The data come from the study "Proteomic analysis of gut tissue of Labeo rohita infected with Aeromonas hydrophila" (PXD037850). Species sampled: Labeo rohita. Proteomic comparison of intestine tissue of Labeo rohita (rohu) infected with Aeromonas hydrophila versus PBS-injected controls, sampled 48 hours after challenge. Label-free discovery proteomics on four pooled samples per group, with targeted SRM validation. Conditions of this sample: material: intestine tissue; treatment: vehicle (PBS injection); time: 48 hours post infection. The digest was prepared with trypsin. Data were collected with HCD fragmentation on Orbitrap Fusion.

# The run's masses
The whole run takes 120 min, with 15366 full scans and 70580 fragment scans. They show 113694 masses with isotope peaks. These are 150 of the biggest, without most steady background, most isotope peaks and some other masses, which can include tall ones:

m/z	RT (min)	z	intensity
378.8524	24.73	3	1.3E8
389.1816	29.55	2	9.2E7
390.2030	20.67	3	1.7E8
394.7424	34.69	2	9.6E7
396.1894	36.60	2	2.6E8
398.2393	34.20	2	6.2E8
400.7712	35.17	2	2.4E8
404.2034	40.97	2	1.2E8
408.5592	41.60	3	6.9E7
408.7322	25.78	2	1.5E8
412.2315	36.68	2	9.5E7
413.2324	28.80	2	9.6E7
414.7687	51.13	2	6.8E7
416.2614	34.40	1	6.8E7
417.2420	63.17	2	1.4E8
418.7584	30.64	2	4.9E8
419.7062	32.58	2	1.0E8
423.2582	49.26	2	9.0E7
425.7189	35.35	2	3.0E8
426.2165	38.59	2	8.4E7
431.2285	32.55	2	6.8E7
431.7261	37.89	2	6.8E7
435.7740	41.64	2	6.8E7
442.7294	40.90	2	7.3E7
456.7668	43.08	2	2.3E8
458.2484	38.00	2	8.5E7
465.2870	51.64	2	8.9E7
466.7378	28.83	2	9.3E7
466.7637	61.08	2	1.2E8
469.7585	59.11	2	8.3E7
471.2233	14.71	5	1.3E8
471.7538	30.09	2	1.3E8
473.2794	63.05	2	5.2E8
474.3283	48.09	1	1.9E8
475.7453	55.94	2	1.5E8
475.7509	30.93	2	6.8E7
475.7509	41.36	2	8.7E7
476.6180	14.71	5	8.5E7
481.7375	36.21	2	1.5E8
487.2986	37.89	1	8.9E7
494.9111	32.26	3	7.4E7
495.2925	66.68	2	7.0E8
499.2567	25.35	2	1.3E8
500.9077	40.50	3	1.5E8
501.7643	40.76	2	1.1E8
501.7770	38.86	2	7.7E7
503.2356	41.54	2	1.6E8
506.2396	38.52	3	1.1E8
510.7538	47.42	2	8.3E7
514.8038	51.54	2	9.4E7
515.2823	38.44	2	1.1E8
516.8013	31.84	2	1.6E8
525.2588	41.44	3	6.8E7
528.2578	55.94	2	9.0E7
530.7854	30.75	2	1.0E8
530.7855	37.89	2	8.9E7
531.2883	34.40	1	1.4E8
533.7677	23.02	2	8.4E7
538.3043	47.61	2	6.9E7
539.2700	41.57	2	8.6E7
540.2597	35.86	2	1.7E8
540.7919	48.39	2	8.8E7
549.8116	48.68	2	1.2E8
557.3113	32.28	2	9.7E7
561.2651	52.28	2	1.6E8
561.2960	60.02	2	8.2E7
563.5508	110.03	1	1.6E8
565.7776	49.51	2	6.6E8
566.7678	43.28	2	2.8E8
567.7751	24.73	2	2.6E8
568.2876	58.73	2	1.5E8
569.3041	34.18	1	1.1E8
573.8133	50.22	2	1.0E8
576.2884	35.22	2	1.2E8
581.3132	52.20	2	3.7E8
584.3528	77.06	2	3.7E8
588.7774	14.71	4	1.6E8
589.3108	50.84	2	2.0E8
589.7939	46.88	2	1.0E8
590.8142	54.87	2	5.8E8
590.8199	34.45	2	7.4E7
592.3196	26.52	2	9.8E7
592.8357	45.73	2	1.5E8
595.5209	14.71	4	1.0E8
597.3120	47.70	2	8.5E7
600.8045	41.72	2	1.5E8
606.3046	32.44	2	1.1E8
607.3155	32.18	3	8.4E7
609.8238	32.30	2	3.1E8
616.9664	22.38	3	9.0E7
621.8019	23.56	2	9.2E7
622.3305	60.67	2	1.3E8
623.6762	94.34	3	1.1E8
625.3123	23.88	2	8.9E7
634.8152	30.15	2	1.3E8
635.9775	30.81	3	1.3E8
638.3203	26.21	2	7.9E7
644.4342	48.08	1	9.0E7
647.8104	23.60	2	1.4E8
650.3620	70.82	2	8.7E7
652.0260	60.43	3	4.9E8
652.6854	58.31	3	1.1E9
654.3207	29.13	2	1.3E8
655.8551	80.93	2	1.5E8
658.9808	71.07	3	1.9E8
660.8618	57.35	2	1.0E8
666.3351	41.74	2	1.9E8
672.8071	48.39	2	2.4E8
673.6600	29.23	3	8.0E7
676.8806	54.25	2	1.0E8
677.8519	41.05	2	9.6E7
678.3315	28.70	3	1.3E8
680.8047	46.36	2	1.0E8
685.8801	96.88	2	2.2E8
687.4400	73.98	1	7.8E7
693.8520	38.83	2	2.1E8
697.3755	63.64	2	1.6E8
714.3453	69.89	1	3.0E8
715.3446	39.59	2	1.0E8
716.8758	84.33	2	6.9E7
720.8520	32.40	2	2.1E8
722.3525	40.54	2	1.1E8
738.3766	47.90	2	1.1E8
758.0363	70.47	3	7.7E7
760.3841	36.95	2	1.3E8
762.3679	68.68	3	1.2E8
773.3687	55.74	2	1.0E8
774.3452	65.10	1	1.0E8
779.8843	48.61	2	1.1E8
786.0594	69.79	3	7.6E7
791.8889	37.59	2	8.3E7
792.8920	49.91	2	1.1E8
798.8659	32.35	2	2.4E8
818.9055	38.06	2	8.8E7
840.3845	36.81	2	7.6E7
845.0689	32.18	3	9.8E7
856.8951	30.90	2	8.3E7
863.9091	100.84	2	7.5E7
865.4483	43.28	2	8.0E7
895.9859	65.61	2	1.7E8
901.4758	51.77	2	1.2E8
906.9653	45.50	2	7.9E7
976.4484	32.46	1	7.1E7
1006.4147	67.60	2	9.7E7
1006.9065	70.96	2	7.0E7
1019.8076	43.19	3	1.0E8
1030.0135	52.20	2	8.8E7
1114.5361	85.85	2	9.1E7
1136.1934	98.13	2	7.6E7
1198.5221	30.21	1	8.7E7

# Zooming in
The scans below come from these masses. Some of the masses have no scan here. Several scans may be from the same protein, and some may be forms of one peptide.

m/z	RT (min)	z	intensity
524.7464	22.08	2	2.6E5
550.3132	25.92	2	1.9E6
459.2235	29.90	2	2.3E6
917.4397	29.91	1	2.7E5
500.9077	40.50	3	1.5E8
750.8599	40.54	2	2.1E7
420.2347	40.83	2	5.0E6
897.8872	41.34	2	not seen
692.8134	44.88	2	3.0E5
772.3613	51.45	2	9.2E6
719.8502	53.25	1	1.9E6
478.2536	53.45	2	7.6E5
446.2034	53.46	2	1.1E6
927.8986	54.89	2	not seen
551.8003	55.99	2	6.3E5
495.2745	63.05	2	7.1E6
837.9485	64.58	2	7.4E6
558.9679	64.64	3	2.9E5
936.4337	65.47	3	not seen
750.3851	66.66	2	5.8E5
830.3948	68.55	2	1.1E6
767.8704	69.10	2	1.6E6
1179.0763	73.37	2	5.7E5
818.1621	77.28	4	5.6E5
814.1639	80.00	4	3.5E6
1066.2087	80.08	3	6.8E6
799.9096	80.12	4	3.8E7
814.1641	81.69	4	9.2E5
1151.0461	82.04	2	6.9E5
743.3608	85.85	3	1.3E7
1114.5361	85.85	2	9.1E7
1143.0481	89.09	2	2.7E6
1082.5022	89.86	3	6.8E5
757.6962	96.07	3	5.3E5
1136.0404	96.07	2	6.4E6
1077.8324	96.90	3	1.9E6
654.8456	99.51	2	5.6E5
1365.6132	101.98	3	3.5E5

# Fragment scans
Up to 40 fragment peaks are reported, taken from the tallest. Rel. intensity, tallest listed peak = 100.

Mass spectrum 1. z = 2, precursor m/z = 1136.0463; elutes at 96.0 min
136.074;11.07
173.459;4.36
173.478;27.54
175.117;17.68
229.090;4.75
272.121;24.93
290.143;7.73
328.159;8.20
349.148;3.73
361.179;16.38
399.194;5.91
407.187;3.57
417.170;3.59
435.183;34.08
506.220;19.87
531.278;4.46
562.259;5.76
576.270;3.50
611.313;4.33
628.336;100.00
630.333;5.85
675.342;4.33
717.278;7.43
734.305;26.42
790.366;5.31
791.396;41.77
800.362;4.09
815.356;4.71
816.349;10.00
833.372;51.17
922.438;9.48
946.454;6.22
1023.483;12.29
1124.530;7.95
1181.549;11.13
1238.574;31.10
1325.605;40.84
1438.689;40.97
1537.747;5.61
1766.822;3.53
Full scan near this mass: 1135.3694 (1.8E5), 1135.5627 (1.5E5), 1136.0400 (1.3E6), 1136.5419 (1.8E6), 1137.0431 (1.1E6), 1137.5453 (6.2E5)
Fragment assignments: y1 +R at 175.12, y2 +D at 290.14, y3 +A at 361.18, y5 +GI at 531.28, y6 +P at 628.34, y7 +Y at 791.40, y8 +M at 922.44, y9 +T at 1023.48, y10 +T at 1124.53, y11 +G at 1181.55, y12 +G at 1238.57, y13 +S at 1325.61, y14 +L at 1438.69, y15 +V at 1537.75, b2 +[+43.0058]-DL at 272.12, b3 +Y at 435.18, b4 +A at 506.22, b6 +NN at 734.31, b7 +V at 833.37, b8 +L at 946.45, y6-17 at 611.31, b3-18 at 417.17, b6-17 at 717.28, b7-18 at 815.36, b7-17 at 816.35, a3 at 407.19, int NN at 229.09, int NNV at 328.16, int YAN at 349.15, int ANNV at 399.19, Y immonium at 136.07
Candidate peptides:
1. [+43.0058]-DLYANNVLSGGTTMYPGIADR (confidence 55%)

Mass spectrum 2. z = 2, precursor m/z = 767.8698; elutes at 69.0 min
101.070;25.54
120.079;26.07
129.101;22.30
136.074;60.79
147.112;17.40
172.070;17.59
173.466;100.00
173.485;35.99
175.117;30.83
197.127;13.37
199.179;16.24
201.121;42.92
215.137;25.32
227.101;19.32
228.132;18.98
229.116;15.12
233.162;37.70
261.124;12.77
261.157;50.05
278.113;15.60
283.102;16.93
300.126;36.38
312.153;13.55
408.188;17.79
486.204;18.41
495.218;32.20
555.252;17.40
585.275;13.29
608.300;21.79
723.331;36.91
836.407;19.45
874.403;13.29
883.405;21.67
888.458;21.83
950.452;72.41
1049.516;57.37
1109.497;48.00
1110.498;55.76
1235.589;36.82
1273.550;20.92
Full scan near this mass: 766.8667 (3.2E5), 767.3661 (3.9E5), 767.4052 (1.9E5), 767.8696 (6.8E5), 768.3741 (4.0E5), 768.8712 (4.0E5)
Fragment assignments: y1 +K at 147.11, y3 +C[+57.0215]T at 408.19, y4 +S at 495.22, y5 +L at 608.30, y6 +D at 723.33, y7 +L at 836.41, y8 +N at 950.45, y9 +V at 1049.52, y10 +W at 1235.59, b2 +GN at 172.07, b3 +Q at 300.13, b4 +W at 486.20, b5 +V at 585.28, y1-18 at 129.10, b3-17 at 283.10, b10-17 at 1110.50, Q immonium at 101.07
Candidate peptides:
1. GNQWVNLDLSC[+57.0215]TK (confidence 99%)

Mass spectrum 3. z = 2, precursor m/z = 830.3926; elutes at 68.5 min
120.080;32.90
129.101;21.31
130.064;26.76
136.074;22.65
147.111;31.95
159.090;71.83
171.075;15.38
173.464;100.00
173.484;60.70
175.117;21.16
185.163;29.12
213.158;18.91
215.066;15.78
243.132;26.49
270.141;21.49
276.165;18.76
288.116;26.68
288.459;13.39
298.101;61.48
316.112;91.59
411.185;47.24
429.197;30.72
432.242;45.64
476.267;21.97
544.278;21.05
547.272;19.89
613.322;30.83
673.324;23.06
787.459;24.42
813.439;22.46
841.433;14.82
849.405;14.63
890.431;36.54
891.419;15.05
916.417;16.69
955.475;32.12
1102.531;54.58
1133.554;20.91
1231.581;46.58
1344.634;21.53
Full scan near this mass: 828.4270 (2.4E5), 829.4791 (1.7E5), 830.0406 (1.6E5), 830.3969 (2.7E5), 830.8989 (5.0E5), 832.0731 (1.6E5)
Fragment assignments: y1 +K at 147.11, y4 +TEV at 476.27, y5 +H at 613.32, y7 +DI at 841.43, y8 +N at 955.48, y9 +F at 1102.53, y10 +E at 1231.58, b2 +[+42.0106]-GD at 215.07, b3 +T at 316.11, b4 +L at 429.20, y1-18 at 129.10, b3-18 at 298.10, b4-18 at 411.19, a3 at 288.12, int LE at 243.13, F immonium at 120.08
Candidate peptides:
1. [+42.0106]-GDTLEFNDIHTEVK (confidence 90%)

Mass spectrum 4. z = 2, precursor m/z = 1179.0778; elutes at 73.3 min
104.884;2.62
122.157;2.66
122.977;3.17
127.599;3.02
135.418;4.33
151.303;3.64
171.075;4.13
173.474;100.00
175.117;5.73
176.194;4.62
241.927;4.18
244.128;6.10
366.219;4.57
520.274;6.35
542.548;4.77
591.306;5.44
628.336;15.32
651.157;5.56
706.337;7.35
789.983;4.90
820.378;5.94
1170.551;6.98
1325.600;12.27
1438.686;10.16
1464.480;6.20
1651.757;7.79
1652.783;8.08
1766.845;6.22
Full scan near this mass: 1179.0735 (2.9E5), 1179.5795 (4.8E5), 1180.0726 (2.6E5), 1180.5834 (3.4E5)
Fragment assignments: y1 +R at 175.12, y6 at 628.34, y13 at 1325.60, y14 +L at 1438.69, y16 +N[+0.9840]V at 1652.78, y17 +N at 1766.85, b2 +KD at 244.13, b4 +LY at 520.27, b5 +A at 591.31, b7 +NN[+0.9840] at 820.38, prec-17^2 at 1170.55
Candidate peptides:
1. KDLYANN[+0.9840]VLSGGTTMYPGIADR (confidence 45%)
2. KDLYAN[+0.9840]NVLSGGTTMYPGIADR (confidence 45%)
The fragments leave the site open.

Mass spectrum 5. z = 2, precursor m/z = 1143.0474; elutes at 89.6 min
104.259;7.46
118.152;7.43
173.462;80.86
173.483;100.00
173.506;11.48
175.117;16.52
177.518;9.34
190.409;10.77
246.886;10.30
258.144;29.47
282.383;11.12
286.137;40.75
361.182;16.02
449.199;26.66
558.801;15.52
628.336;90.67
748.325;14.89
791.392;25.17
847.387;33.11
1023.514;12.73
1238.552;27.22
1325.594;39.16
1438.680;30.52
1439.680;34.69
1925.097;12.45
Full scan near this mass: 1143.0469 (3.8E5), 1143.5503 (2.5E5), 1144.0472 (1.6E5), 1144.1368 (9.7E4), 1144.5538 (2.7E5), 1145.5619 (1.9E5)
Fragment assignments: y1 +R at 175.12, y3 +AD at 361.18, y6 +PGI at 628.34, y7 +Y at 791.39, y12 at 1238.55, y13 +S at 1325.59, y14 +L at 1438.68, b2 +[+57.0215]-DL at 286.14, b3 +Y at 449.20, b6 +ANN at 748.33, b7 +V at 847.39, a2 at 258.14, y14 13C at 1439.68
Candidate peptides:
1. [+57.0215]-DLYANNVLSGGTTMYPGIADR (confidence 35%)

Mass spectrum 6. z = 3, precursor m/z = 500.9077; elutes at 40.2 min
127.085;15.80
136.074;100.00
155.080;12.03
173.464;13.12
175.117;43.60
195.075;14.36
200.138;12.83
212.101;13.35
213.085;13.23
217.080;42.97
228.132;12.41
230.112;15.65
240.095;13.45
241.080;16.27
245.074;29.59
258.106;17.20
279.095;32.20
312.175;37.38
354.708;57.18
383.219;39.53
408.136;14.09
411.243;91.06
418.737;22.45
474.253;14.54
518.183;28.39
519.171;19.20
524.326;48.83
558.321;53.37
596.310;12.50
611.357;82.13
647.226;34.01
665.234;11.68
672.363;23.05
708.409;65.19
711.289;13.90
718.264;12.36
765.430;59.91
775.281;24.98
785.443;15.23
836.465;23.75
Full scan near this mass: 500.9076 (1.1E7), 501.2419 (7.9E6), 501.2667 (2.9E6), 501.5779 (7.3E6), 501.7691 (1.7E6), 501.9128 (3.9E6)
Fragment assignments: y1 +R at 175.12, y2 +H at 312.18, y3 +V at 411.24, y4 +I at 524.33, y5 +S at 611.36, y6 +P at 708.41, y6^2 at 354.71, y7 +G at 765.43, y7^2 at 383.22, y8 +A at 836.47, y8^2 at 418.74, b2 +QE at 258.11, b5 +YDE at 665.23, y9-18^2 at 474.25, b2-18 at 240.10, b2-17 at 241.08, b4-18 at 518.18, b4-17 at 519.17, b5-18 at 647.23, b6-18 at 718.26, b7-18 at 775.28, a2 at 230.11, int GP-28 at 127.09, int GP at 155.08, int DE-28 at 217.08, int DE at 245.07, int YD at 279.10, int EYD at 408.14, Y immonium at 136.07
Candidate peptides:
1. QEYDEAGPSIVHR (confidence 99%)

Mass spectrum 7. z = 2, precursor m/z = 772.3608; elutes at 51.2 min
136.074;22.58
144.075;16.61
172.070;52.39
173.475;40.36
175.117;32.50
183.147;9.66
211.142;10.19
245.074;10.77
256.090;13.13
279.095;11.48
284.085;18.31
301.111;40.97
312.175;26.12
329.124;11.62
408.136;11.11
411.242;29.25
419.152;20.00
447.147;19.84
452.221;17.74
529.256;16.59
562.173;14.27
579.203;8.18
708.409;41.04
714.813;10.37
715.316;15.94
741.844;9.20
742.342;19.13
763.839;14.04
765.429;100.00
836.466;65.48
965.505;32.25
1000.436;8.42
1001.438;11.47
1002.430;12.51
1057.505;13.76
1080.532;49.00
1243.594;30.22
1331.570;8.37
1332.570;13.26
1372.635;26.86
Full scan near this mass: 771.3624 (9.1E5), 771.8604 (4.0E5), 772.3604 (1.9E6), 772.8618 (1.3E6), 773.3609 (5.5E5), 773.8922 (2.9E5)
Relative to scan 6, the neutral mass is about 43.01 Da heavier. The peaks in common include scan 6's y1, y2, y3, y6, y7 and y8. Moved by the same mass: scan 6's b2 to 301.11.
Fragment assignments: y1 +R at 175.12, y2 +H at 312.18, y3 +V at 411.24, y6 +PSI at 708.41, y7 +G at 765.43, y8 +A at 836.47, y9 +E at 965.51, y10 +D at 1080.53, y11 +Y at 1243.59, y12 +E at 1372.64, b1 +[+43.0058]-Q at 172.07, b2 +E at 301.11, b4 +YD at 579.20, b2-17 at 284.09, b3-17 at 447.15, b4-17 at 562.17, a1 at 144.08, prec-17^2 at 763.84, int DE at 245.07, int YD at 279.10, int EYD at 408.14, Y immonium at 136.07
Candidate peptides:
1. [+43.0058]-QEYDEAGPSIVHR (confidence 70%)

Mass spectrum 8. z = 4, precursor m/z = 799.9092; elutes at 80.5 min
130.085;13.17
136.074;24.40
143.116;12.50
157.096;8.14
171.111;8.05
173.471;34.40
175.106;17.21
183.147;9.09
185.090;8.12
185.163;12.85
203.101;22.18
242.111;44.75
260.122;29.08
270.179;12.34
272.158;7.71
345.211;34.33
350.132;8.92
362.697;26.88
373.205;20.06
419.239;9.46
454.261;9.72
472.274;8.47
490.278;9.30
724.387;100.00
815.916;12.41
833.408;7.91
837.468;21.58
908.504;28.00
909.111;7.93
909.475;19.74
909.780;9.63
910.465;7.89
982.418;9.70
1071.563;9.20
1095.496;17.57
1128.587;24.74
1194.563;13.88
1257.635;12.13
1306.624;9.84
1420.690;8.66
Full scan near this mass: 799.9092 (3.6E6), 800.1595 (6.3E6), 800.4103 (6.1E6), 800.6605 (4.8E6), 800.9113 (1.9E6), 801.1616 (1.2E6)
Fragment assignments: y3 +IMR at 419.24, y4 +A at 490.28, y6 +PH at 724.39, y6^2 at 362.70, y7 +L at 837.47, y8 +A at 908.50, y9 +Y at 1071.56, y10 +G at 1128.59, y11 +E at 1257.64, y12 +Y at 1420.69, y14^2 +PI at 815.92, y24^2 at 1306.62, y25^3 +L at 909.11, b2 +TT at 203.10, b3 +G at 260.12, b4 +I at 373.21, b5 +V at 472.27, b2-18 at 185.09, b3-18 at 242.11, b5-18 at 454.26, a2 at 175.11, a4 at 345.21, int GI-28 at 143.12, int GV at 157.10, int GI at 171.11, int GIV at 270.18, int TGI at 272.16, int YEG at 350.13, Y immonium at 136.07
Candidate peptides:
1. TTGIVLDSGDGVTHNVPIYEGYALPHAIMR (confidence 99%)

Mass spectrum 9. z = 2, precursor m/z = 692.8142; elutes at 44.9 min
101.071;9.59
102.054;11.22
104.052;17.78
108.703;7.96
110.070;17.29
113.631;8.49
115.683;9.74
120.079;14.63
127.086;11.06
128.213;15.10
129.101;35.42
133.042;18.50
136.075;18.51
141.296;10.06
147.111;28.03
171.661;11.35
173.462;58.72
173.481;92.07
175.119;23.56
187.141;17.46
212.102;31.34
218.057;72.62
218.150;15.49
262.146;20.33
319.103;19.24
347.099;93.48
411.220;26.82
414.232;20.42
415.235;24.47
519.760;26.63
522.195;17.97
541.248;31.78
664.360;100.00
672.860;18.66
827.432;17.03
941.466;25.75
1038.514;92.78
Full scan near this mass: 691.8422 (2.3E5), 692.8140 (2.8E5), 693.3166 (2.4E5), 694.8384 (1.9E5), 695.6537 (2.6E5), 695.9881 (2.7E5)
Fragment assignments: y1 +K at 147.11, y3 +YT at 411.22, y6 +PGV at 664.36, y8 +NY at 941.47, y9 +P at 1038.51, y9^2 at 519.76, b2 +C[+57.0215]G at 218.06, b3 +E at 347.10, y1-18 at 129.10, a1 at 133.04, a3 at 319.10, int PN at 212.10, E immonium at 102.05, Y immonium at 136.08
Candidate peptides:
1. C[+57.0215]GEPNYPGVYTK (confidence 99%)

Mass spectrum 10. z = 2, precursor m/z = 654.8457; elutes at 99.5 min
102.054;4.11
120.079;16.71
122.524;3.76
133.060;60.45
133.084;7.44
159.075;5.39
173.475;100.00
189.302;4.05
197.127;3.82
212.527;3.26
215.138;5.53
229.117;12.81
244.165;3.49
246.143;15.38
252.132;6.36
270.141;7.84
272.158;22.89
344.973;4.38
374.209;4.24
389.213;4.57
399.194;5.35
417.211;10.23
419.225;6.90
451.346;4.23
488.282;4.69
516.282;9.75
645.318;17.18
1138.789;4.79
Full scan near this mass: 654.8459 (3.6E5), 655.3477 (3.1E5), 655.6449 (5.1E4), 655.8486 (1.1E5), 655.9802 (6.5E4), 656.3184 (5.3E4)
Fragment assignments: y1 +N at 133.06, y2 +L at 246.14, b2 +TG at 159.08, b3 +L at 272.16, b4 +F at 419.23, b5 +P at 516.28, y2-17 at 229.12, a3 at 244.17, a5 at 488.28, int PAT-18 at 252.13, int PAT at 270.14, int FPAT at 417.21, int PATFVE at 645.32, E immonium at 102.05, F immonium at 120.08
Candidate peptides:
1. TGLFPATFVELN (confidence 99%)

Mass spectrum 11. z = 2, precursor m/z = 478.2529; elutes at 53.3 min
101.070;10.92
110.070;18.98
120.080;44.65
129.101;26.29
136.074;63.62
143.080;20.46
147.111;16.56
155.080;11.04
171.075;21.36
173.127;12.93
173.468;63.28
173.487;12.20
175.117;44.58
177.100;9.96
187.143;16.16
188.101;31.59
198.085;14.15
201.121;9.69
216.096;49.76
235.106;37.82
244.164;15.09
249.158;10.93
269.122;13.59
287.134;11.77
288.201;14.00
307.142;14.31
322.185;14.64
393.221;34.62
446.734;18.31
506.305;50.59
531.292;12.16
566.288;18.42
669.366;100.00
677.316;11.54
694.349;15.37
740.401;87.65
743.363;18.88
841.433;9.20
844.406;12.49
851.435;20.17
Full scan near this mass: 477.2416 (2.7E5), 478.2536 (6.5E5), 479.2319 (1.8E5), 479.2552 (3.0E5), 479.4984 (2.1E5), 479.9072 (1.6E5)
Fragment assignments: y1 +R at 175.12, y2 +F at 322.19, y3 +A at 393.22, y4 +L at 506.31, y5 +Y at 669.37, y6 +A at 740.40, b2 +NT at 216.10, b3 +A at 287.13, b2-18 at 198.09, b3-18 at 269.12, a2 at 188.10, int AY at 235.11, F immonium at 120.08, Y immonium at 136.07
Candidate peptides:
1. NTAYLAFR (confidence 99%)

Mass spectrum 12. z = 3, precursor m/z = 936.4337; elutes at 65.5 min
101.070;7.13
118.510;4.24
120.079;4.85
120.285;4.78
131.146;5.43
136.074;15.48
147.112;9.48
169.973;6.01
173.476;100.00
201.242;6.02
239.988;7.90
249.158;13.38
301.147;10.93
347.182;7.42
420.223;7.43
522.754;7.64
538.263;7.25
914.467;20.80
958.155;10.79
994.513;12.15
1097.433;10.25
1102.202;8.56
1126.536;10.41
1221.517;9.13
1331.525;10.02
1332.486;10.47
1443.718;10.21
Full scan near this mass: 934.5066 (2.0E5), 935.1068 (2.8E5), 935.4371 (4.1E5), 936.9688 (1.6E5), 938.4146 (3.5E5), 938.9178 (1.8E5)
Fragment assignments: no ion series assigned
Candidate peptides: unassigned

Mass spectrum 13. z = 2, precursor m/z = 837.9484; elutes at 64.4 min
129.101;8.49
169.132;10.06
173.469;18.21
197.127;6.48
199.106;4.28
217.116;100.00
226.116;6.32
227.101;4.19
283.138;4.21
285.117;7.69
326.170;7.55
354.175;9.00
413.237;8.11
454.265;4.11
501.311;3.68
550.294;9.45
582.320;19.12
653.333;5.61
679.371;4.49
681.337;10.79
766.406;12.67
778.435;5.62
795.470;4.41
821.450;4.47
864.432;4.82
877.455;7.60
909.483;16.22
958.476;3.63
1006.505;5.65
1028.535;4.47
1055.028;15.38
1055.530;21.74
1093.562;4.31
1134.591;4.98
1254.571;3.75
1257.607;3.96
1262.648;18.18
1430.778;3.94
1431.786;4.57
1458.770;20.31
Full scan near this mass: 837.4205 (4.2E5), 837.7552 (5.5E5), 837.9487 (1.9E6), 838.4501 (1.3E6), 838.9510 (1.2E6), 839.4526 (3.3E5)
Fragment assignments: y2 +PT at 217.12, y4 +PV at 413.24, y8 at 766.41, y11 +PVM at 1093.56, b6 at 582.32, b7 +P at 679.37, b8 +V at 778.44, b9 +M at 909.48, b11 +PQ at 1134.59, b13 +GA at 1262.65, b15 +PV at 1458.77, y2-18 at 199.11, a15 at 1430.78, int VP-28 at 169.13, int VP at 197.13, int PQ at 226.12, int PE at 227.10, int PQG at 283.14, int PEV at 326.17, int PQGA at 354.18, int KPEV at 454.27, int PQGAPV at 550.29, a15 13C at 1431.79
Candidate peptides:
1. GAKPEVPVMPQGAPVPT (confidence 90%)

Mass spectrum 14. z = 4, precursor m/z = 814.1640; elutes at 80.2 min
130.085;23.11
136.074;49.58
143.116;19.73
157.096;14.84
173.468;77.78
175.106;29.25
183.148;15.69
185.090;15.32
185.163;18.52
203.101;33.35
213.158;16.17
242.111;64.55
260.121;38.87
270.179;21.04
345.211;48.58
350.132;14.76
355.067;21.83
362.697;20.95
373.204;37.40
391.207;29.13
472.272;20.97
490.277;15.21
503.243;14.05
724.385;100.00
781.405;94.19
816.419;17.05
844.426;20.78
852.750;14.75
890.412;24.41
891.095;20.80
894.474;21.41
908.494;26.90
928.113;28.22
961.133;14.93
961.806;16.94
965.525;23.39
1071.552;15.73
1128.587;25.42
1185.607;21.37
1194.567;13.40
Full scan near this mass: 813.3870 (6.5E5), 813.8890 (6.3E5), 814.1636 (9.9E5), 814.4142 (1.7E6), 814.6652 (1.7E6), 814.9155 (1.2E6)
Fragment assignments: no ion series assigned
Candidate peptides: no confident match

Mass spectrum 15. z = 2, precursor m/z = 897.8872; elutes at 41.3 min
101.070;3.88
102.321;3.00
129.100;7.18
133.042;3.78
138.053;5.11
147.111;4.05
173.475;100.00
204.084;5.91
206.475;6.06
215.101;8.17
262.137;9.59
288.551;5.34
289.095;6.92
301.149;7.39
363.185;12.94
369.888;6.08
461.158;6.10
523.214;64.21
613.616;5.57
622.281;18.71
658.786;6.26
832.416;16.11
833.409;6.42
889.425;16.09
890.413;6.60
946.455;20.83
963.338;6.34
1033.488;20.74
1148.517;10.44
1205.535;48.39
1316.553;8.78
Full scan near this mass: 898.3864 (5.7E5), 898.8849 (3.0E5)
Fragment assignments: y1 +K at 147.11, y2 +D at 262.14, y3 +T at 363.19, y4 +C[+57.0215] at 523.21, y5 +V at 622.28, y7 +PL at 832.42, y9 +GG at 946.46, y10 +S at 1033.49, y11 +D at 1148.52, y12 +G at 1205.54, b2 +VD at 215.10, b10 at 963.34, y1-18 at 129.10, y13-17^2 at 658.79, int C[+57.0215]Q at 289.10, Q immonium at 101.07, C(cam) immonium at 133.04
Candidate peptides:
1. VDSC[+57.0215]QGDSGGPLVC[+57.0215]TDK (confidence 99%)

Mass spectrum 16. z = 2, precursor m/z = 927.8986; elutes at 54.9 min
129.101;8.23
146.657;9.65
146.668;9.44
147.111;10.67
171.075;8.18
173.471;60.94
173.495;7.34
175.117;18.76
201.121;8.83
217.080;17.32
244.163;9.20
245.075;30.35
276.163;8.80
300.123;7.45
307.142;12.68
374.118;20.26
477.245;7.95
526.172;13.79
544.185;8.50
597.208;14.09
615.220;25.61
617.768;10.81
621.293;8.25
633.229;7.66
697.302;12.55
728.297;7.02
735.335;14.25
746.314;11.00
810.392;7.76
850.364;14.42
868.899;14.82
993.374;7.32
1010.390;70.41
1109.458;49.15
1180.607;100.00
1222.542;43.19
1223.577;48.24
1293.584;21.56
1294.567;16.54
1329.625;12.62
Fragment assignments: y1 +K at 147.11, y2 +C[+57.0215] at 307.14, y4 +GL at 477.25, y6 +GS at 621.29, y7 +N at 735.34, y8 +D at 850.36, y9 +C[+57.0215] at 1010.39, y10 +V at 1109.46, y11 +L at 1222.54, y12 +A at 1293.58, b2 +DE at 245.08, b3 +E at 374.12, b6 +STA at 633.23, b7 +L at 746.31, y1-18 at 129.10, y9-17 at 993.37, b5-18 at 544.19, b6-18 at 615.22, b7-18 at 728.30, a2 at 217.08
Candidate peptides:
1. DEESTALVC[+57.0215]DNGSGLC[+57.0215]K (confidence 99%)

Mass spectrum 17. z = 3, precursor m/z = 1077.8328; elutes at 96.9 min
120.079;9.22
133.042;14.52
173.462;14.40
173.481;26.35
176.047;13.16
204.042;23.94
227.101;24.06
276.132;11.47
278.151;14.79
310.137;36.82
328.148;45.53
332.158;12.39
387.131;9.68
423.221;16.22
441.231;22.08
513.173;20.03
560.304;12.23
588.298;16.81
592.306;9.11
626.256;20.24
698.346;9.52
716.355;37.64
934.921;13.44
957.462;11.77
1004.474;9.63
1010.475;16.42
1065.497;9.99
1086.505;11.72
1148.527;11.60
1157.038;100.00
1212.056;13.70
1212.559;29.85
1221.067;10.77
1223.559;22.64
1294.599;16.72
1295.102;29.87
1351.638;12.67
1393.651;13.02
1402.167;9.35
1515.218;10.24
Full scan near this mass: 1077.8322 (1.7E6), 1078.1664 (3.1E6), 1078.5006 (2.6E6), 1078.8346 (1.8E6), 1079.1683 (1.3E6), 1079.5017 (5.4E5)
Fragment assignments: y2 +MK at 278.15, y5 +NSI at 592.31, y8 +TTY at 957.46, y9 +E at 1086.51, y10 +H at 1223.56, y17^2 at 934.92, y21^2 at 1157.04, y22^2 +Q at 1221.07, y23^2 +F at 1294.60, b1 +[+43.0058]-C[+57.0215] at 204.04, y21-17^2 at 1148.53, y22-18^2 at 1212.06, y22-17^2 at 1212.56, b4-18 at 513.17, b5-18 at 626.26, a1 at 176.05, int PE at 227.10, int FQ at 276.13, int PET-18 at 310.14, int PET at 328.15, int PSF at 332.16, int PETL at 441.23, int PETLF at 588.30, int PETLFQ at 716.36, F immonium at 120.08, C(cam) immonium at 133.04, y23^2 13C at 1295.10
Candidate peptides:
1. [+43.0058]-C[+57.0215]PETLFQPSFIGMESAGIHETTYNSIMK (confidence 25%)

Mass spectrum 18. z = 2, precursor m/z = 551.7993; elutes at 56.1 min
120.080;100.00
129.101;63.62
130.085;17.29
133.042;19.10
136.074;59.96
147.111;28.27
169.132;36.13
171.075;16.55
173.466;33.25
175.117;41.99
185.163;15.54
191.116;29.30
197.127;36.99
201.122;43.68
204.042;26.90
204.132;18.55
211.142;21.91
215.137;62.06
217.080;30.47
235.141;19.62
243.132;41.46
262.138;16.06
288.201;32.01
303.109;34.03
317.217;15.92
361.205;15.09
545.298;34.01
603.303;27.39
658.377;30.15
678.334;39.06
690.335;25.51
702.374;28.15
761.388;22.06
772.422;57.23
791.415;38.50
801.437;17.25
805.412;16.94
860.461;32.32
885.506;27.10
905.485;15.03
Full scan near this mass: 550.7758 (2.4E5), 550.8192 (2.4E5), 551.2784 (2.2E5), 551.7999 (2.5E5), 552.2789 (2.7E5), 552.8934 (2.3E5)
Fragment assignments: y1 +R at 175.12, y2 +I at 288.20, y4 +EQ at 545.30, y5 +L at 658.38, y6 +N at 772.42, y7 +L at 885.51, b2 +TD at 217.08
Candidate peptides:
1. TDLNLEQIR isolated at M+1 (confidence 99%)

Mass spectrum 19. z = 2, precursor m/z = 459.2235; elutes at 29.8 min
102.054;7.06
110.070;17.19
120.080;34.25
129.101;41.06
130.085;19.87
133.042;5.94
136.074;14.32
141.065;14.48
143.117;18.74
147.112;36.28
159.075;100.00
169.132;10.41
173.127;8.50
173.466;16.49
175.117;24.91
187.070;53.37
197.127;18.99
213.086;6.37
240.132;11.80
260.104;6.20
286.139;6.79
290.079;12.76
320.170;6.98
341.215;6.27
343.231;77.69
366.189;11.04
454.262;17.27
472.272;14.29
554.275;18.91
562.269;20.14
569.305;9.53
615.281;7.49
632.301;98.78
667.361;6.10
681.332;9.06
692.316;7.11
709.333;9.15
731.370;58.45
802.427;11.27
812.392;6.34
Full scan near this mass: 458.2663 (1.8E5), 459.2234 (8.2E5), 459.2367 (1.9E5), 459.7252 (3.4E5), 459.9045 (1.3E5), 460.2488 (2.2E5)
Fragment assignments: y1 +K at 147.11, y3 +PV at 343.23, y4 +E at 472.27, y5 +C[+57.0215] at 632.30, y6 +V at 731.37, y6^2 at 366.19, b2 +DA at 187.07, b3 +V at 286.14, y1-18 at 129.10, y1-17 at 130.09, y4-18 at 454.26, y5-17 at 615.28, a2 at 159.08, int PV-28 at 169.13, int PV at 197.13, int VC[+57.0215] at 260.10, int C[+57.0215]E at 290.08, E immonium at 102.05, C(cam) immonium at 133.04
Candidate peptides:
1. DAVC[+57.0215]EPVK (confidence 99%)
Likely co-fragmented peptide: RYQNFLNQHR [z=3] - y1 at 175.12, b2 at 320.17, y4 at 554.28, b4 at 562.27, y5 at 667.36, b5 at 709.33

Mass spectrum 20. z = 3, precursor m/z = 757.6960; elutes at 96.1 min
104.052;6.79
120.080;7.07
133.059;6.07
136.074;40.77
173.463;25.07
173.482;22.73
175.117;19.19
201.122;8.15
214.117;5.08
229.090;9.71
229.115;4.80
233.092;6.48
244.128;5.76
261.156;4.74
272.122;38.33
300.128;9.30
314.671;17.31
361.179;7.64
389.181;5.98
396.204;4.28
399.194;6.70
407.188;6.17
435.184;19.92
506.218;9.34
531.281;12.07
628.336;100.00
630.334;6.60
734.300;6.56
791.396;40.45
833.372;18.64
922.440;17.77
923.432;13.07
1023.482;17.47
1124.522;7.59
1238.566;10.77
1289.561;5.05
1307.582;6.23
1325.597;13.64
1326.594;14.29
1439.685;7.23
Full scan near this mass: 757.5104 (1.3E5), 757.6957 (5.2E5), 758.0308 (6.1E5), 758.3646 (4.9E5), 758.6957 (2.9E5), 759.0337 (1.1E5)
Fragment assignments: y1 +R at 175.12, y3 +AD at 361.18, y5 +GI at 531.28, y6 +P at 628.34, y6^2 at 314.67, y7 +Y at 791.40, y7^2 at 396.20, y8 +M at 922.44, y9 +T at 1023.48, y10 +T at 1124.52, y12 +GG at 1238.57, y13 +S at 1325.60, b2 +[+43.0058]-DL at 272.12, b3 +Y at 435.18, b4 +A at 506.22, b6 +NN at 734.30, b7 +V at 833.37, y13-18 at 1307.58, a2 at 244.13, a3 at 407.19, int LS at 201.12, int NV at 214.12, int NN at 229.09, int TM at 233.09, int ANN at 300.13, int ANNV at 399.19, M immonium at 104.05, Y immonium at 136.07, y13 13C at 1326.59
Candidate peptides:
1. [+43.0058]-DLYANNVLSGGTTMYPGIADR (confidence 85%)

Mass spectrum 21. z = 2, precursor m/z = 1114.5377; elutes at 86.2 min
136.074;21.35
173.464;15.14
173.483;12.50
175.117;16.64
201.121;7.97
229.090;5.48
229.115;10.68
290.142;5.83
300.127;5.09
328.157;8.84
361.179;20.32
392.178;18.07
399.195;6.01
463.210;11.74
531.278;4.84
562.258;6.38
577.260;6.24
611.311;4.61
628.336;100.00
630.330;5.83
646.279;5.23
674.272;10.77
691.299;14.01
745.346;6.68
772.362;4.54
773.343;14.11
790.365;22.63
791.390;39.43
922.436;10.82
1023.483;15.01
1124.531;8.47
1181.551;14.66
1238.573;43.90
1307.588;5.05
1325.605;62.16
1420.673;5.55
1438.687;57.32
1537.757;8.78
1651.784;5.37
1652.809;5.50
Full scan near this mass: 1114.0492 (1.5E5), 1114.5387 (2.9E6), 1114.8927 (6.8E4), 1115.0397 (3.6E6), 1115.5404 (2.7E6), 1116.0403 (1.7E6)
Relative to scan 20, the neutral mass is about 43.01 Da lighter. Shared peaks include scan 20's y5, y6, y7, y8, y9, y10, y12 and y13. Moved by the same mass: that scan's b2 to 229.12, b3 to 392.18, b4 to 463.21, b6 to 691.30, b7 to 790.37.
Fragment assignments: y1 +R at 175.12, y2 +D at 290.14, y3 +A at 361.18, y5 +GI at 531.28, y6 +P at 628.34, y7 +Y at 791.39, y8 +M at 922.44, y9 +T at 1023.48, y10 +T at 1124.53, y11 +G at 1181.55, y12 +G at 1238.57, y13 +S at 1325.61, y14 +L at 1438.69, y15 +V at 1537.76, y16 +N at 1651.78, b2 +DL at 229.12, b3 +Y at 392.18, b4 +A at 463.21, b5 +N at 577.26, b6 +N at 691.30, b7 +V at 790.37, y6-17 at 611.31, y13-18 at 1307.59, y14-18 at 1420.67, b6-17 at 674.27, b7-18 at 772.36, b7-17 at 773.34, a2 at 201.12, int NN at 229.09, int ANN at 300.13, int NNV at 328.16, int ANNV at 399.20, Y immonium at 136.07
Candidate peptides:
1. DLYANNVLSGGTTMYPGIADR (confidence 99%)

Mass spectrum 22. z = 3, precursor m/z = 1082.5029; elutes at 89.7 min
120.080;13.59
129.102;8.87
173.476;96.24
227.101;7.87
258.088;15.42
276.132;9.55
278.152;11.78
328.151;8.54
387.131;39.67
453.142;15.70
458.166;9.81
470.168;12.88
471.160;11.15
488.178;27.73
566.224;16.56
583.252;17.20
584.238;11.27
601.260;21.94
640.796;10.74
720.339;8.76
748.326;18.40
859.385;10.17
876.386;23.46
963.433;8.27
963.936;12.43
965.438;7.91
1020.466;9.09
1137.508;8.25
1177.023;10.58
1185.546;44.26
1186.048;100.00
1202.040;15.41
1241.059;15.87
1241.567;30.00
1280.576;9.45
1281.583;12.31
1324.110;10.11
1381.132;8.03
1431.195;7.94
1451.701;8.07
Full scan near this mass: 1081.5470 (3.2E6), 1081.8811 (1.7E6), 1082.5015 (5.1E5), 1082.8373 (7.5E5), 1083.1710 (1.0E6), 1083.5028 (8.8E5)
Fragment assignments: y2 +MK at 278.15, y10 at 1280.58, y10^2 at 640.80, y17^2 at 963.43, y21^2 at 1185.55, b2 +C[+57.0215]P at 258.09, b3 +E at 387.13, b4 +T at 488.18, b5 +L at 601.26, b6 +F at 748.33, b7 +Q at 876.39, y1-18 at 129.10, y22-17^2 at 1241.06, b4-18 at 470.17, b5-18 at 583.25, int PE at 227.10, int FQ at 276.13, int PET at 328.15, F immonium at 120.08, y17^2 13C at 963.94, y21^2 13C at 1186.05, y22-17^2 13C at 1241.57, y10 13C at 1281.58
Candidate peptides:
1. C[+57.0215]PETLFQPSFIGMESAGIH[+57.0215]ETTYNSIMK (confidence 30%)
2. C[+57.0215]PETLFQPSFIGMESAGIHE[+57.0215]TTYNSIMK (confidence 5%)
The fragments leave the site open.

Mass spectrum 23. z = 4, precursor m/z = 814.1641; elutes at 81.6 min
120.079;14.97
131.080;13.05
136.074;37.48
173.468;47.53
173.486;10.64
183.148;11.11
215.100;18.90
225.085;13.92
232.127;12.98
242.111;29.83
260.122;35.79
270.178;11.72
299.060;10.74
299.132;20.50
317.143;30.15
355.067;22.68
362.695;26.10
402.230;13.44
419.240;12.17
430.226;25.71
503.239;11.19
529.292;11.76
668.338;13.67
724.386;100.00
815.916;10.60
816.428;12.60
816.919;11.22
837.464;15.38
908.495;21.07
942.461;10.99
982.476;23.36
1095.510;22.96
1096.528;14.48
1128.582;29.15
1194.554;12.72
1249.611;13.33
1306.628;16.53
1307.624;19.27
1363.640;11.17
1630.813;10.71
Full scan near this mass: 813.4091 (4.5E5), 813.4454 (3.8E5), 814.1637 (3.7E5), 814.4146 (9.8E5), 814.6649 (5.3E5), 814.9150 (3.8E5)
Fragment assignments: y3 +IMR at 419.24, y6 +PHA at 724.39, y6^2 at 362.70, y7 +L at 837.46, y8 +A at 908.50, y10 +GY at 1128.58, y14 at 1630.81, y14^2 at 815.92, y24^2 at 1306.63, b2 +[+57.0215]-TT at 260.12, b3 +G at 317.14, b4 +I at 430.23, b5 +V at 529.29, y17-17^2 at 982.48, b2-18 at 242.11, b3-18 at 299.13, a1 at 131.08, a2 at 232.13, a4 at 402.23, int GIV at 270.18, Y immonium at 136.07
Candidate peptides:
1. [+57.0215]-TTGIVLDSGDGVTHNVPIYEGYALPHAIMR (confidence 40%)

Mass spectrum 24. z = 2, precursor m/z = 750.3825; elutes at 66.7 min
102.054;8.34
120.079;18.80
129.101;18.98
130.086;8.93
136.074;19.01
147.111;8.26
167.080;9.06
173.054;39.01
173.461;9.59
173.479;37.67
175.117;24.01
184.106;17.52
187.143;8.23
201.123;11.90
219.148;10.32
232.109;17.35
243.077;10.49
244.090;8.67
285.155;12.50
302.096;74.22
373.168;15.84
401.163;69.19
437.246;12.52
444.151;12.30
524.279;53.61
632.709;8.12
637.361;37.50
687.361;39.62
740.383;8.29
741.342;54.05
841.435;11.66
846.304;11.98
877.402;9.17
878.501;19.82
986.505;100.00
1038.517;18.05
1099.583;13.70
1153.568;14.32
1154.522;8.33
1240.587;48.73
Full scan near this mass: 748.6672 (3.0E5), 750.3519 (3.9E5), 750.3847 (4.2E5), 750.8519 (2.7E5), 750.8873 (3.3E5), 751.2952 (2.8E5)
Fragment assignments: y1 +K at 147.11, y6 at 687.36, y9 +PTT at 986.51, y10 +L at 1099.58, b1 +[+43.0058]-E at 173.05, b2 +E at 302.10, b3 +V at 401.16, y1-18 at 129.10, y1-17 at 130.09, a3 at 373.17, E immonium at 102.05
Candidate peptides:
1. [+43.0058]-EEVLPTTPVSEQK (confidence 90%)

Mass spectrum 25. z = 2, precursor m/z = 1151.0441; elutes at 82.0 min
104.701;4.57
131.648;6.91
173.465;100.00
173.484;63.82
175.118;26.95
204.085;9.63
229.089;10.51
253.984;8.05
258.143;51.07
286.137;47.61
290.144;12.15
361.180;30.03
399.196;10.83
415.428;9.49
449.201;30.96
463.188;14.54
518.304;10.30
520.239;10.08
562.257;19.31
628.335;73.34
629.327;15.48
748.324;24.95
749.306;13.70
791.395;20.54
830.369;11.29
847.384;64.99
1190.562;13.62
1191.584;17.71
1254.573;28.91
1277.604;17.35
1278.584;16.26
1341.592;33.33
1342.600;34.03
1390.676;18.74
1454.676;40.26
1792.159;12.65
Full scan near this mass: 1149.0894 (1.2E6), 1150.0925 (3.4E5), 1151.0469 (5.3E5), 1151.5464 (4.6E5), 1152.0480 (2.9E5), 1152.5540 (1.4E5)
Against scan 21, the neutral mass is about 73.01 Da heavier. The peaks in common include scan 21's y1, y2, y3, y6 and y7. Shifted by that mass: scan 21's y11 to 1254.57 (y12 here).
Fragment assignments: y1 +R at 175.12, y2 +D at 290.14, y3 +A at 361.18, y6 +PGI at 628.34, y7 +Y at 791.40, y12 at 1254.57, y13 +S at 1341.59, y14 +L at 1454.68, b2 +[+57.0215]-DL at 286.14, b3 +Y at 449.20, b4 +A at 520.24, b6 +NN at 748.32, b7 +V at 847.38, y10-17^2 at 562.26, y12-64 at 1190.56, y13-64 at 1277.60, y14-64 at 1390.68, b7-17 at 830.37, a2 at 258.14, int ANNV at 399.20, int YANN at 463.19, y13 13C at 1342.60
Candidate peptides:
1. [+57.0215]-DLYANNVLSGGTTM[+15.9949]YPGIADR (confidence 65%)
2. D[+57.0215]LYANNVLSGGTTM[+15.9949]YPGIADR (confidence 5%)
The fragments leave the site open.

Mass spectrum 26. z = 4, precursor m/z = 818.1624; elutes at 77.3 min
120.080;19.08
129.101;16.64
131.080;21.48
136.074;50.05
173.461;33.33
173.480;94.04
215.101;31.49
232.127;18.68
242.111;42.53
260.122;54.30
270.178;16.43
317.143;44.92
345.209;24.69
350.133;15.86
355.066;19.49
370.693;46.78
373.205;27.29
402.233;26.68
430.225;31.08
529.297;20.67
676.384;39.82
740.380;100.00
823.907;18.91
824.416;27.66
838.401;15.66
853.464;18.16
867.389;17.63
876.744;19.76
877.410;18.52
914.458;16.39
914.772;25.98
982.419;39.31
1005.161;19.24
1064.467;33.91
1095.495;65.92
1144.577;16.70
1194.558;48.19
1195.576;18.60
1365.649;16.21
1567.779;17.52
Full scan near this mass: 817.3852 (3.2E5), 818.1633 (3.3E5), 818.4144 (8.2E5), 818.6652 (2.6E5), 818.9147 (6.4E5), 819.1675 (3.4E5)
Fragment assignments: y6 at 740.38, y6^2 at 370.69, y7 +L at 853.46, y10 +GYA at 1144.58, y14^2 at 823.91, y23^3 at 838.40, y24^3 +D at 876.74, b2 +[+57.0215]-TT at 260.12, b3 +G at 317.14, b4 +I at 430.23, b5 +V at 529.30, y6-64 at 676.38, b2-18 at 242.11, a1 at 131.08, a2 at 232.13, a4 at 402.23, int GIV at 270.18, int YEG at 350.13, Y immonium at 136.07, y14^2 13C at 824.42
Candidate peptides:
1. [+57.0215]-TTGIVLDSGDGVTHNVPIYEGYALPHAIM[+15.9949]R (confidence 30%)
2. [+57.0215]-TTGIVLDSGDGVTHNVPIYEGYALP[+15.9949]HAIMR (confidence 10%)
The fragments leave the site open.

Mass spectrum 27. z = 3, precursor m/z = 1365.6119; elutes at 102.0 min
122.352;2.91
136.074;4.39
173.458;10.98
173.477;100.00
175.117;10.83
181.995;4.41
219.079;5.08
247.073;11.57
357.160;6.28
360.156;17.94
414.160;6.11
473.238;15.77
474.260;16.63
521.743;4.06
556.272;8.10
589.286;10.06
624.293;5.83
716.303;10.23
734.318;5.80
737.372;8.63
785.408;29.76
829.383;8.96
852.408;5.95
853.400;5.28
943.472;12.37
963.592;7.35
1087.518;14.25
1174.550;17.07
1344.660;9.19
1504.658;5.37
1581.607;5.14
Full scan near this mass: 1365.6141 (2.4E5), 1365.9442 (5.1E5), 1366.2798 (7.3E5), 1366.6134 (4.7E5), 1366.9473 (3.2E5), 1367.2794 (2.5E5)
Fragment assignments: y1 +R at 175.12, y4 +ALD at 474.26, y5 +D at 589.29, y7 +PV at 785.41, y9 +GT at 943.47, y11 +GS at 1087.52, y12 +S at 1174.55, y14 +GL at 1344.66, b2 +DM at 247.07, b3 +I at 360.16, b4 +L at 473.24, b6 +C[+57.0215]T at 734.32, b6-18 at 716.30, b7-18 at 829.38, a2 at 219.08, int PDSN at 414.16, int PDSNPL at 624.29, Y immonium at 136.07
Candidate peptides:
1. DMILC[+57.0215]TIPDSNPLLDYADYGC[+57.0215]YC[+57.0215]GLSGSGTPVDALDR (confidence 90%)

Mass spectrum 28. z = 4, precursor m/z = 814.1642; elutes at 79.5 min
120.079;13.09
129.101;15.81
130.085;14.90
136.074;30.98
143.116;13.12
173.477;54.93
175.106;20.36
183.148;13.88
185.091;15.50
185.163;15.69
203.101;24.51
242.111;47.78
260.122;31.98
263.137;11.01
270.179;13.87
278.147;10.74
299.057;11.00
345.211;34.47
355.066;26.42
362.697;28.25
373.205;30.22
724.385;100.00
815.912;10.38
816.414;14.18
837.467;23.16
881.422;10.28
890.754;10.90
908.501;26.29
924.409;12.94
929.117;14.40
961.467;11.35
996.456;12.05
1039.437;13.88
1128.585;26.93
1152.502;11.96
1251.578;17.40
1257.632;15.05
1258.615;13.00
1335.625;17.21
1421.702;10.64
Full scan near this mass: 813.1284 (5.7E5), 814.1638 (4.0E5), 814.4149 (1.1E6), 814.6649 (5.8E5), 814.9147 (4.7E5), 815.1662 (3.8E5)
Fragment assignments: y6 at 724.39, y6^2 at 362.70, y7 +L at 837.47, y8 +A at 908.50, y10 +GY at 1128.59, y11 +E at 1257.63, y14^2 +PIY at 815.91, b2 +TT at 203.10, b3 +G at 260.12, b4 +I at 373.21, b2-18 at 185.09, b3-18 at 242.11, a2 at 175.11, a4 at 345.21, int GIV at 270.18, Y immonium at 136.07, y14^2 13C at 816.41
Candidate peptides:
1. TTGIVLDSGDGVTH[+57.0215]NVPIYEGYALPHAIMR (confidence 30%)

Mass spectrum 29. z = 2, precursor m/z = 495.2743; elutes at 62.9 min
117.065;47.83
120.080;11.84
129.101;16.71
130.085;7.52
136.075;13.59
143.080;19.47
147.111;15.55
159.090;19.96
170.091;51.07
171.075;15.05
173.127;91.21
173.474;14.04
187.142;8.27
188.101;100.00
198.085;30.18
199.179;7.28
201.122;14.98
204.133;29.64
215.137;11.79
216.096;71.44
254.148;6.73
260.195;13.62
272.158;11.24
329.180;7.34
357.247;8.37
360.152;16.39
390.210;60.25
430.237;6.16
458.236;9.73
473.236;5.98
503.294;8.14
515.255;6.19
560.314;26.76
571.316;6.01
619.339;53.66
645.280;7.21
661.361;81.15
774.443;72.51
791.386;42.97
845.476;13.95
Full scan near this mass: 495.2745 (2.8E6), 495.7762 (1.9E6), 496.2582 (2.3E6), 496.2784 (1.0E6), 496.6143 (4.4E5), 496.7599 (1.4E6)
Fragment assignments: y4 at 503.29, y5 +G at 560.31, y6 +T at 661.36, y7 +I at 774.44, b2 +QS at 216.10, b3 +I at 329.18, b4 +T at 430.24, b2-18 at 198.09, a2 at 188.10, int ITG-18 at 254.15, int ITG at 272.16
Candidate peptides:
1. QSITGKEAR (confidence 45%)

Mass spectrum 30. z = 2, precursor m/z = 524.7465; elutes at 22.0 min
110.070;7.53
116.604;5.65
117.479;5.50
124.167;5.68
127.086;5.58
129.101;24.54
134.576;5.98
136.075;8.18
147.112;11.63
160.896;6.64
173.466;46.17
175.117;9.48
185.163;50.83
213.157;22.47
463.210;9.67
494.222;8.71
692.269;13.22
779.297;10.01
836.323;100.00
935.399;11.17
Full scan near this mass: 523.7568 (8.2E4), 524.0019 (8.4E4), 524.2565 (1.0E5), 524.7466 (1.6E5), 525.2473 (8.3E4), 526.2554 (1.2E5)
Fragment assignments: y1 +R at 175.12, y4 +C[+57.0215]AG at 463.21, y7 +GGD at 692.27, y8 +S at 779.30, y9 +G at 836.32, y10 +V at 935.40, b2 +LV at 213.16, a2 at 185.16
Candidate peptides:
1. LVGSGGDC[+57.0215]AGR (confidence 99%)

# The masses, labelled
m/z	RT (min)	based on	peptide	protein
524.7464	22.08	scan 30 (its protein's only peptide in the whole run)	LVGSGGDC[+57.0215]AGR	Deleted in malignant brain tumors 1 protein (A0ABQ8LB84) (rests on one peptide)
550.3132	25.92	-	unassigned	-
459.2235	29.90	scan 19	DAVC[+57.0215]EPVK	Membrane cofactor protein (A0ABQ8LG83)
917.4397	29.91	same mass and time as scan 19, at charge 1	DAVC[+57.0215]EPVK	Membrane cofactor protein (A0ABQ8LG83)
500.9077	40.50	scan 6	QEYDEAGPSIVHR	Alpha cardiac muscle 1 (A0A498N1X7)
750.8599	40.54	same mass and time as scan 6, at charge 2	QEYDEAGPSIVHR	Alpha cardiac muscle 1 (A0A498N1X7)
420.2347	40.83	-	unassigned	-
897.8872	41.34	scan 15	VDSC[+57.0215]QGDSGGPLVC[+57.0215]TDK	trypsin (A0A498LLL2)
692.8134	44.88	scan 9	C[+57.0215]GEPNYPGVYTK	trypsin (A0A498LLL2)
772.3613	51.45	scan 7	[+43.0058]-QEYDEAGPSIVHR (uncertain)	Alpha cardiac muscle 1 (A0A498N1X7), if the peptide is right
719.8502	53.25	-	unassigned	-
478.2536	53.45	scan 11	NTAYLAFR	Cytosolic arginine sensor for mTORC1 subunit 1 (A0A498LG10)
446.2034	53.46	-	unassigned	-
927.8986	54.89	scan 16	DEESTALVC[+57.0215]DNGSGLC[+57.0215]K	a variant or close relative of Alpha cardiac muscle 1 (A0A498N1X7)
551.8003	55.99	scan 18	TDLNLEQIR isolated at M+1	trypsin (A0A498LLL2)
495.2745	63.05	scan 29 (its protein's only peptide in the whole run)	QSITGKEAR (only a guess)	G patch domain and ankyrin repeat-containing protein 1 (A0ABQ8N0C6), if the peptide is right (rests on one peptide)
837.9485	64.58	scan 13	GAKPEVPVMPQGAPVPT	DNA-(apurinic or apyrimidinic site) lyase (A0A498NTE0)
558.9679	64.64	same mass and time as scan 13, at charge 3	GAKPEVPVMPQGAPVPT	DNA-(apurinic or apyrimidinic site) lyase (A0A498NTE0)
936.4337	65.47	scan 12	unassigned	-
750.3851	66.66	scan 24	[+43.0058]-EEVLPTTPVSEQK	DNA-(apurinic or apyrimidinic site) lyase (A0A498NTE0)
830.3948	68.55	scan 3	[+42.0106]-GDTLEFNDIHTEVK	FACT complex subunit SSRP1 (A0ABQ8L9H0)
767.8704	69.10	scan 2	GNQWVNLDLSC[+57.0215]TK	Membrane cofactor protein (A0ABQ8LG83)
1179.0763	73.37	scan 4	KDLYANN[+0.9840]VLSGGTTMYPGIADR (site uncertain)	Alpha cardiac muscle 1 (A0A498N1X7)
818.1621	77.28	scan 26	[+57.0215]-TTGIVLDSGDGVTHNVPIYEGYALPHAIM[+15.9949]R (only a guess)	Alpha cardiac muscle 1 (A0A498N1X7), if the peptide is right
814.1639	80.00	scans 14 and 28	TTGIVLDSGDGVTH[+57.0215]NVPIYEGYALPHAIMR (only a guess)	Alpha cardiac muscle 1 (A0A498N1X7), if the peptide is right
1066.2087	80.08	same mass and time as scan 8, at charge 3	TTGIVLDSGDGVTHNVPIYEGYALPHAIMR	Alpha cardiac muscle 1 (A0A498N1X7)
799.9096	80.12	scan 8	TTGIVLDSGDGVTHNVPIYEGYALPHAIMR	Alpha cardiac muscle 1 (A0A498N1X7)
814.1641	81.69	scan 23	[+57.0215]-TTGIVLDSGDGVTHNVPIYEGYALPHAIMR (only a guess)	Alpha cardiac muscle 1 (A0A498N1X7), if the peptide is right
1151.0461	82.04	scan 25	[+57.0215]-DLYANNVLSGGTTM[+15.9949]YPGIADR (uncertain)	Alpha cardiac muscle 1 (A0A498N1X7), if the peptide is right
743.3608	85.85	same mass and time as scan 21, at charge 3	DLYANNVLSGGTTMYPGIADR	Alpha cardiac muscle 1 (A0A498N1X7)
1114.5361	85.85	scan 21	DLYANNVLSGGTTMYPGIADR	Alpha cardiac muscle 1 (A0A498N1X7)
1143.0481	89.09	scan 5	[+57.0215]-DLYANNVLSGGTTMYPGIADR (only a guess)	Alpha cardiac muscle 1 (A0A498N1X7), if the peptide is right
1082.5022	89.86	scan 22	C[+57.0215]PETLFQPSFIGMESAGIH[+57.0215]ETTYNSIMK (only a guess)	Alpha cardiac muscle 1 (A0A498N1X7), if the peptide is right
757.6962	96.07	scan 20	[+43.0058]-DLYANNVLSGGTTMYPGIADR	Alpha cardiac muscle 1 (A0A498N1X7)
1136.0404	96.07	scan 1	[+43.0058]-DLYANNVLSGGTTMYPGIADR (uncertain)	Alpha cardiac muscle 1 (A0A498N1X7), if the peptide is right
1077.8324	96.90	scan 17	[+43.0058]-C[+57.0215]PETLFQPSFIGMESAGIHETTYNSIMK (only a guess)	Alpha cardiac muscle 1 (A0A498N1X7), if the peptide is right
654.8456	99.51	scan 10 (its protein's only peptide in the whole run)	TGLFPATFVELN	Golgin subfamily B member 1-like protein (A0A498LSD8) (rests on one peptide)
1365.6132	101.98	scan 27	DMILC[+57.0215]TIPDSNPLLDYADYGC[+57.0215]YC[+57.0215]GLSGSGTPVDALDR	Phospholipase A2 (A0A498LK73)

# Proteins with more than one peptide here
- Scans 2 and 19: 2 peptides of Membrane cofactor protein (H4Q32_015710, A0ABQ8LG83). These scans cover residues 77-89 and 142-149 of its 304 residues.
- Scans 4, 6, 8, 16, 20 and 21: 5 peptides of Alpha cardiac muscle 1 (ROHU_005639, A0A498N1X7) or of its close relatives. Scans 1, 5, 7, 17, 22, 23, 25, 26 and 28 may belong here too.
- Scans 9, 15 and 18: 3 peptides of trypsin (ROHU_031855, A0A498LLL2). These scans cover residues 31-39, 665-681 and 697-708 of its 730 residues.
- Scans 13 and 24: 2 peptides of DNA-(apurinic or apyrimidinic site) lyase (ROHU_014295, A0A498NTE0). These scans cover residues 222-251 of its 252 residues.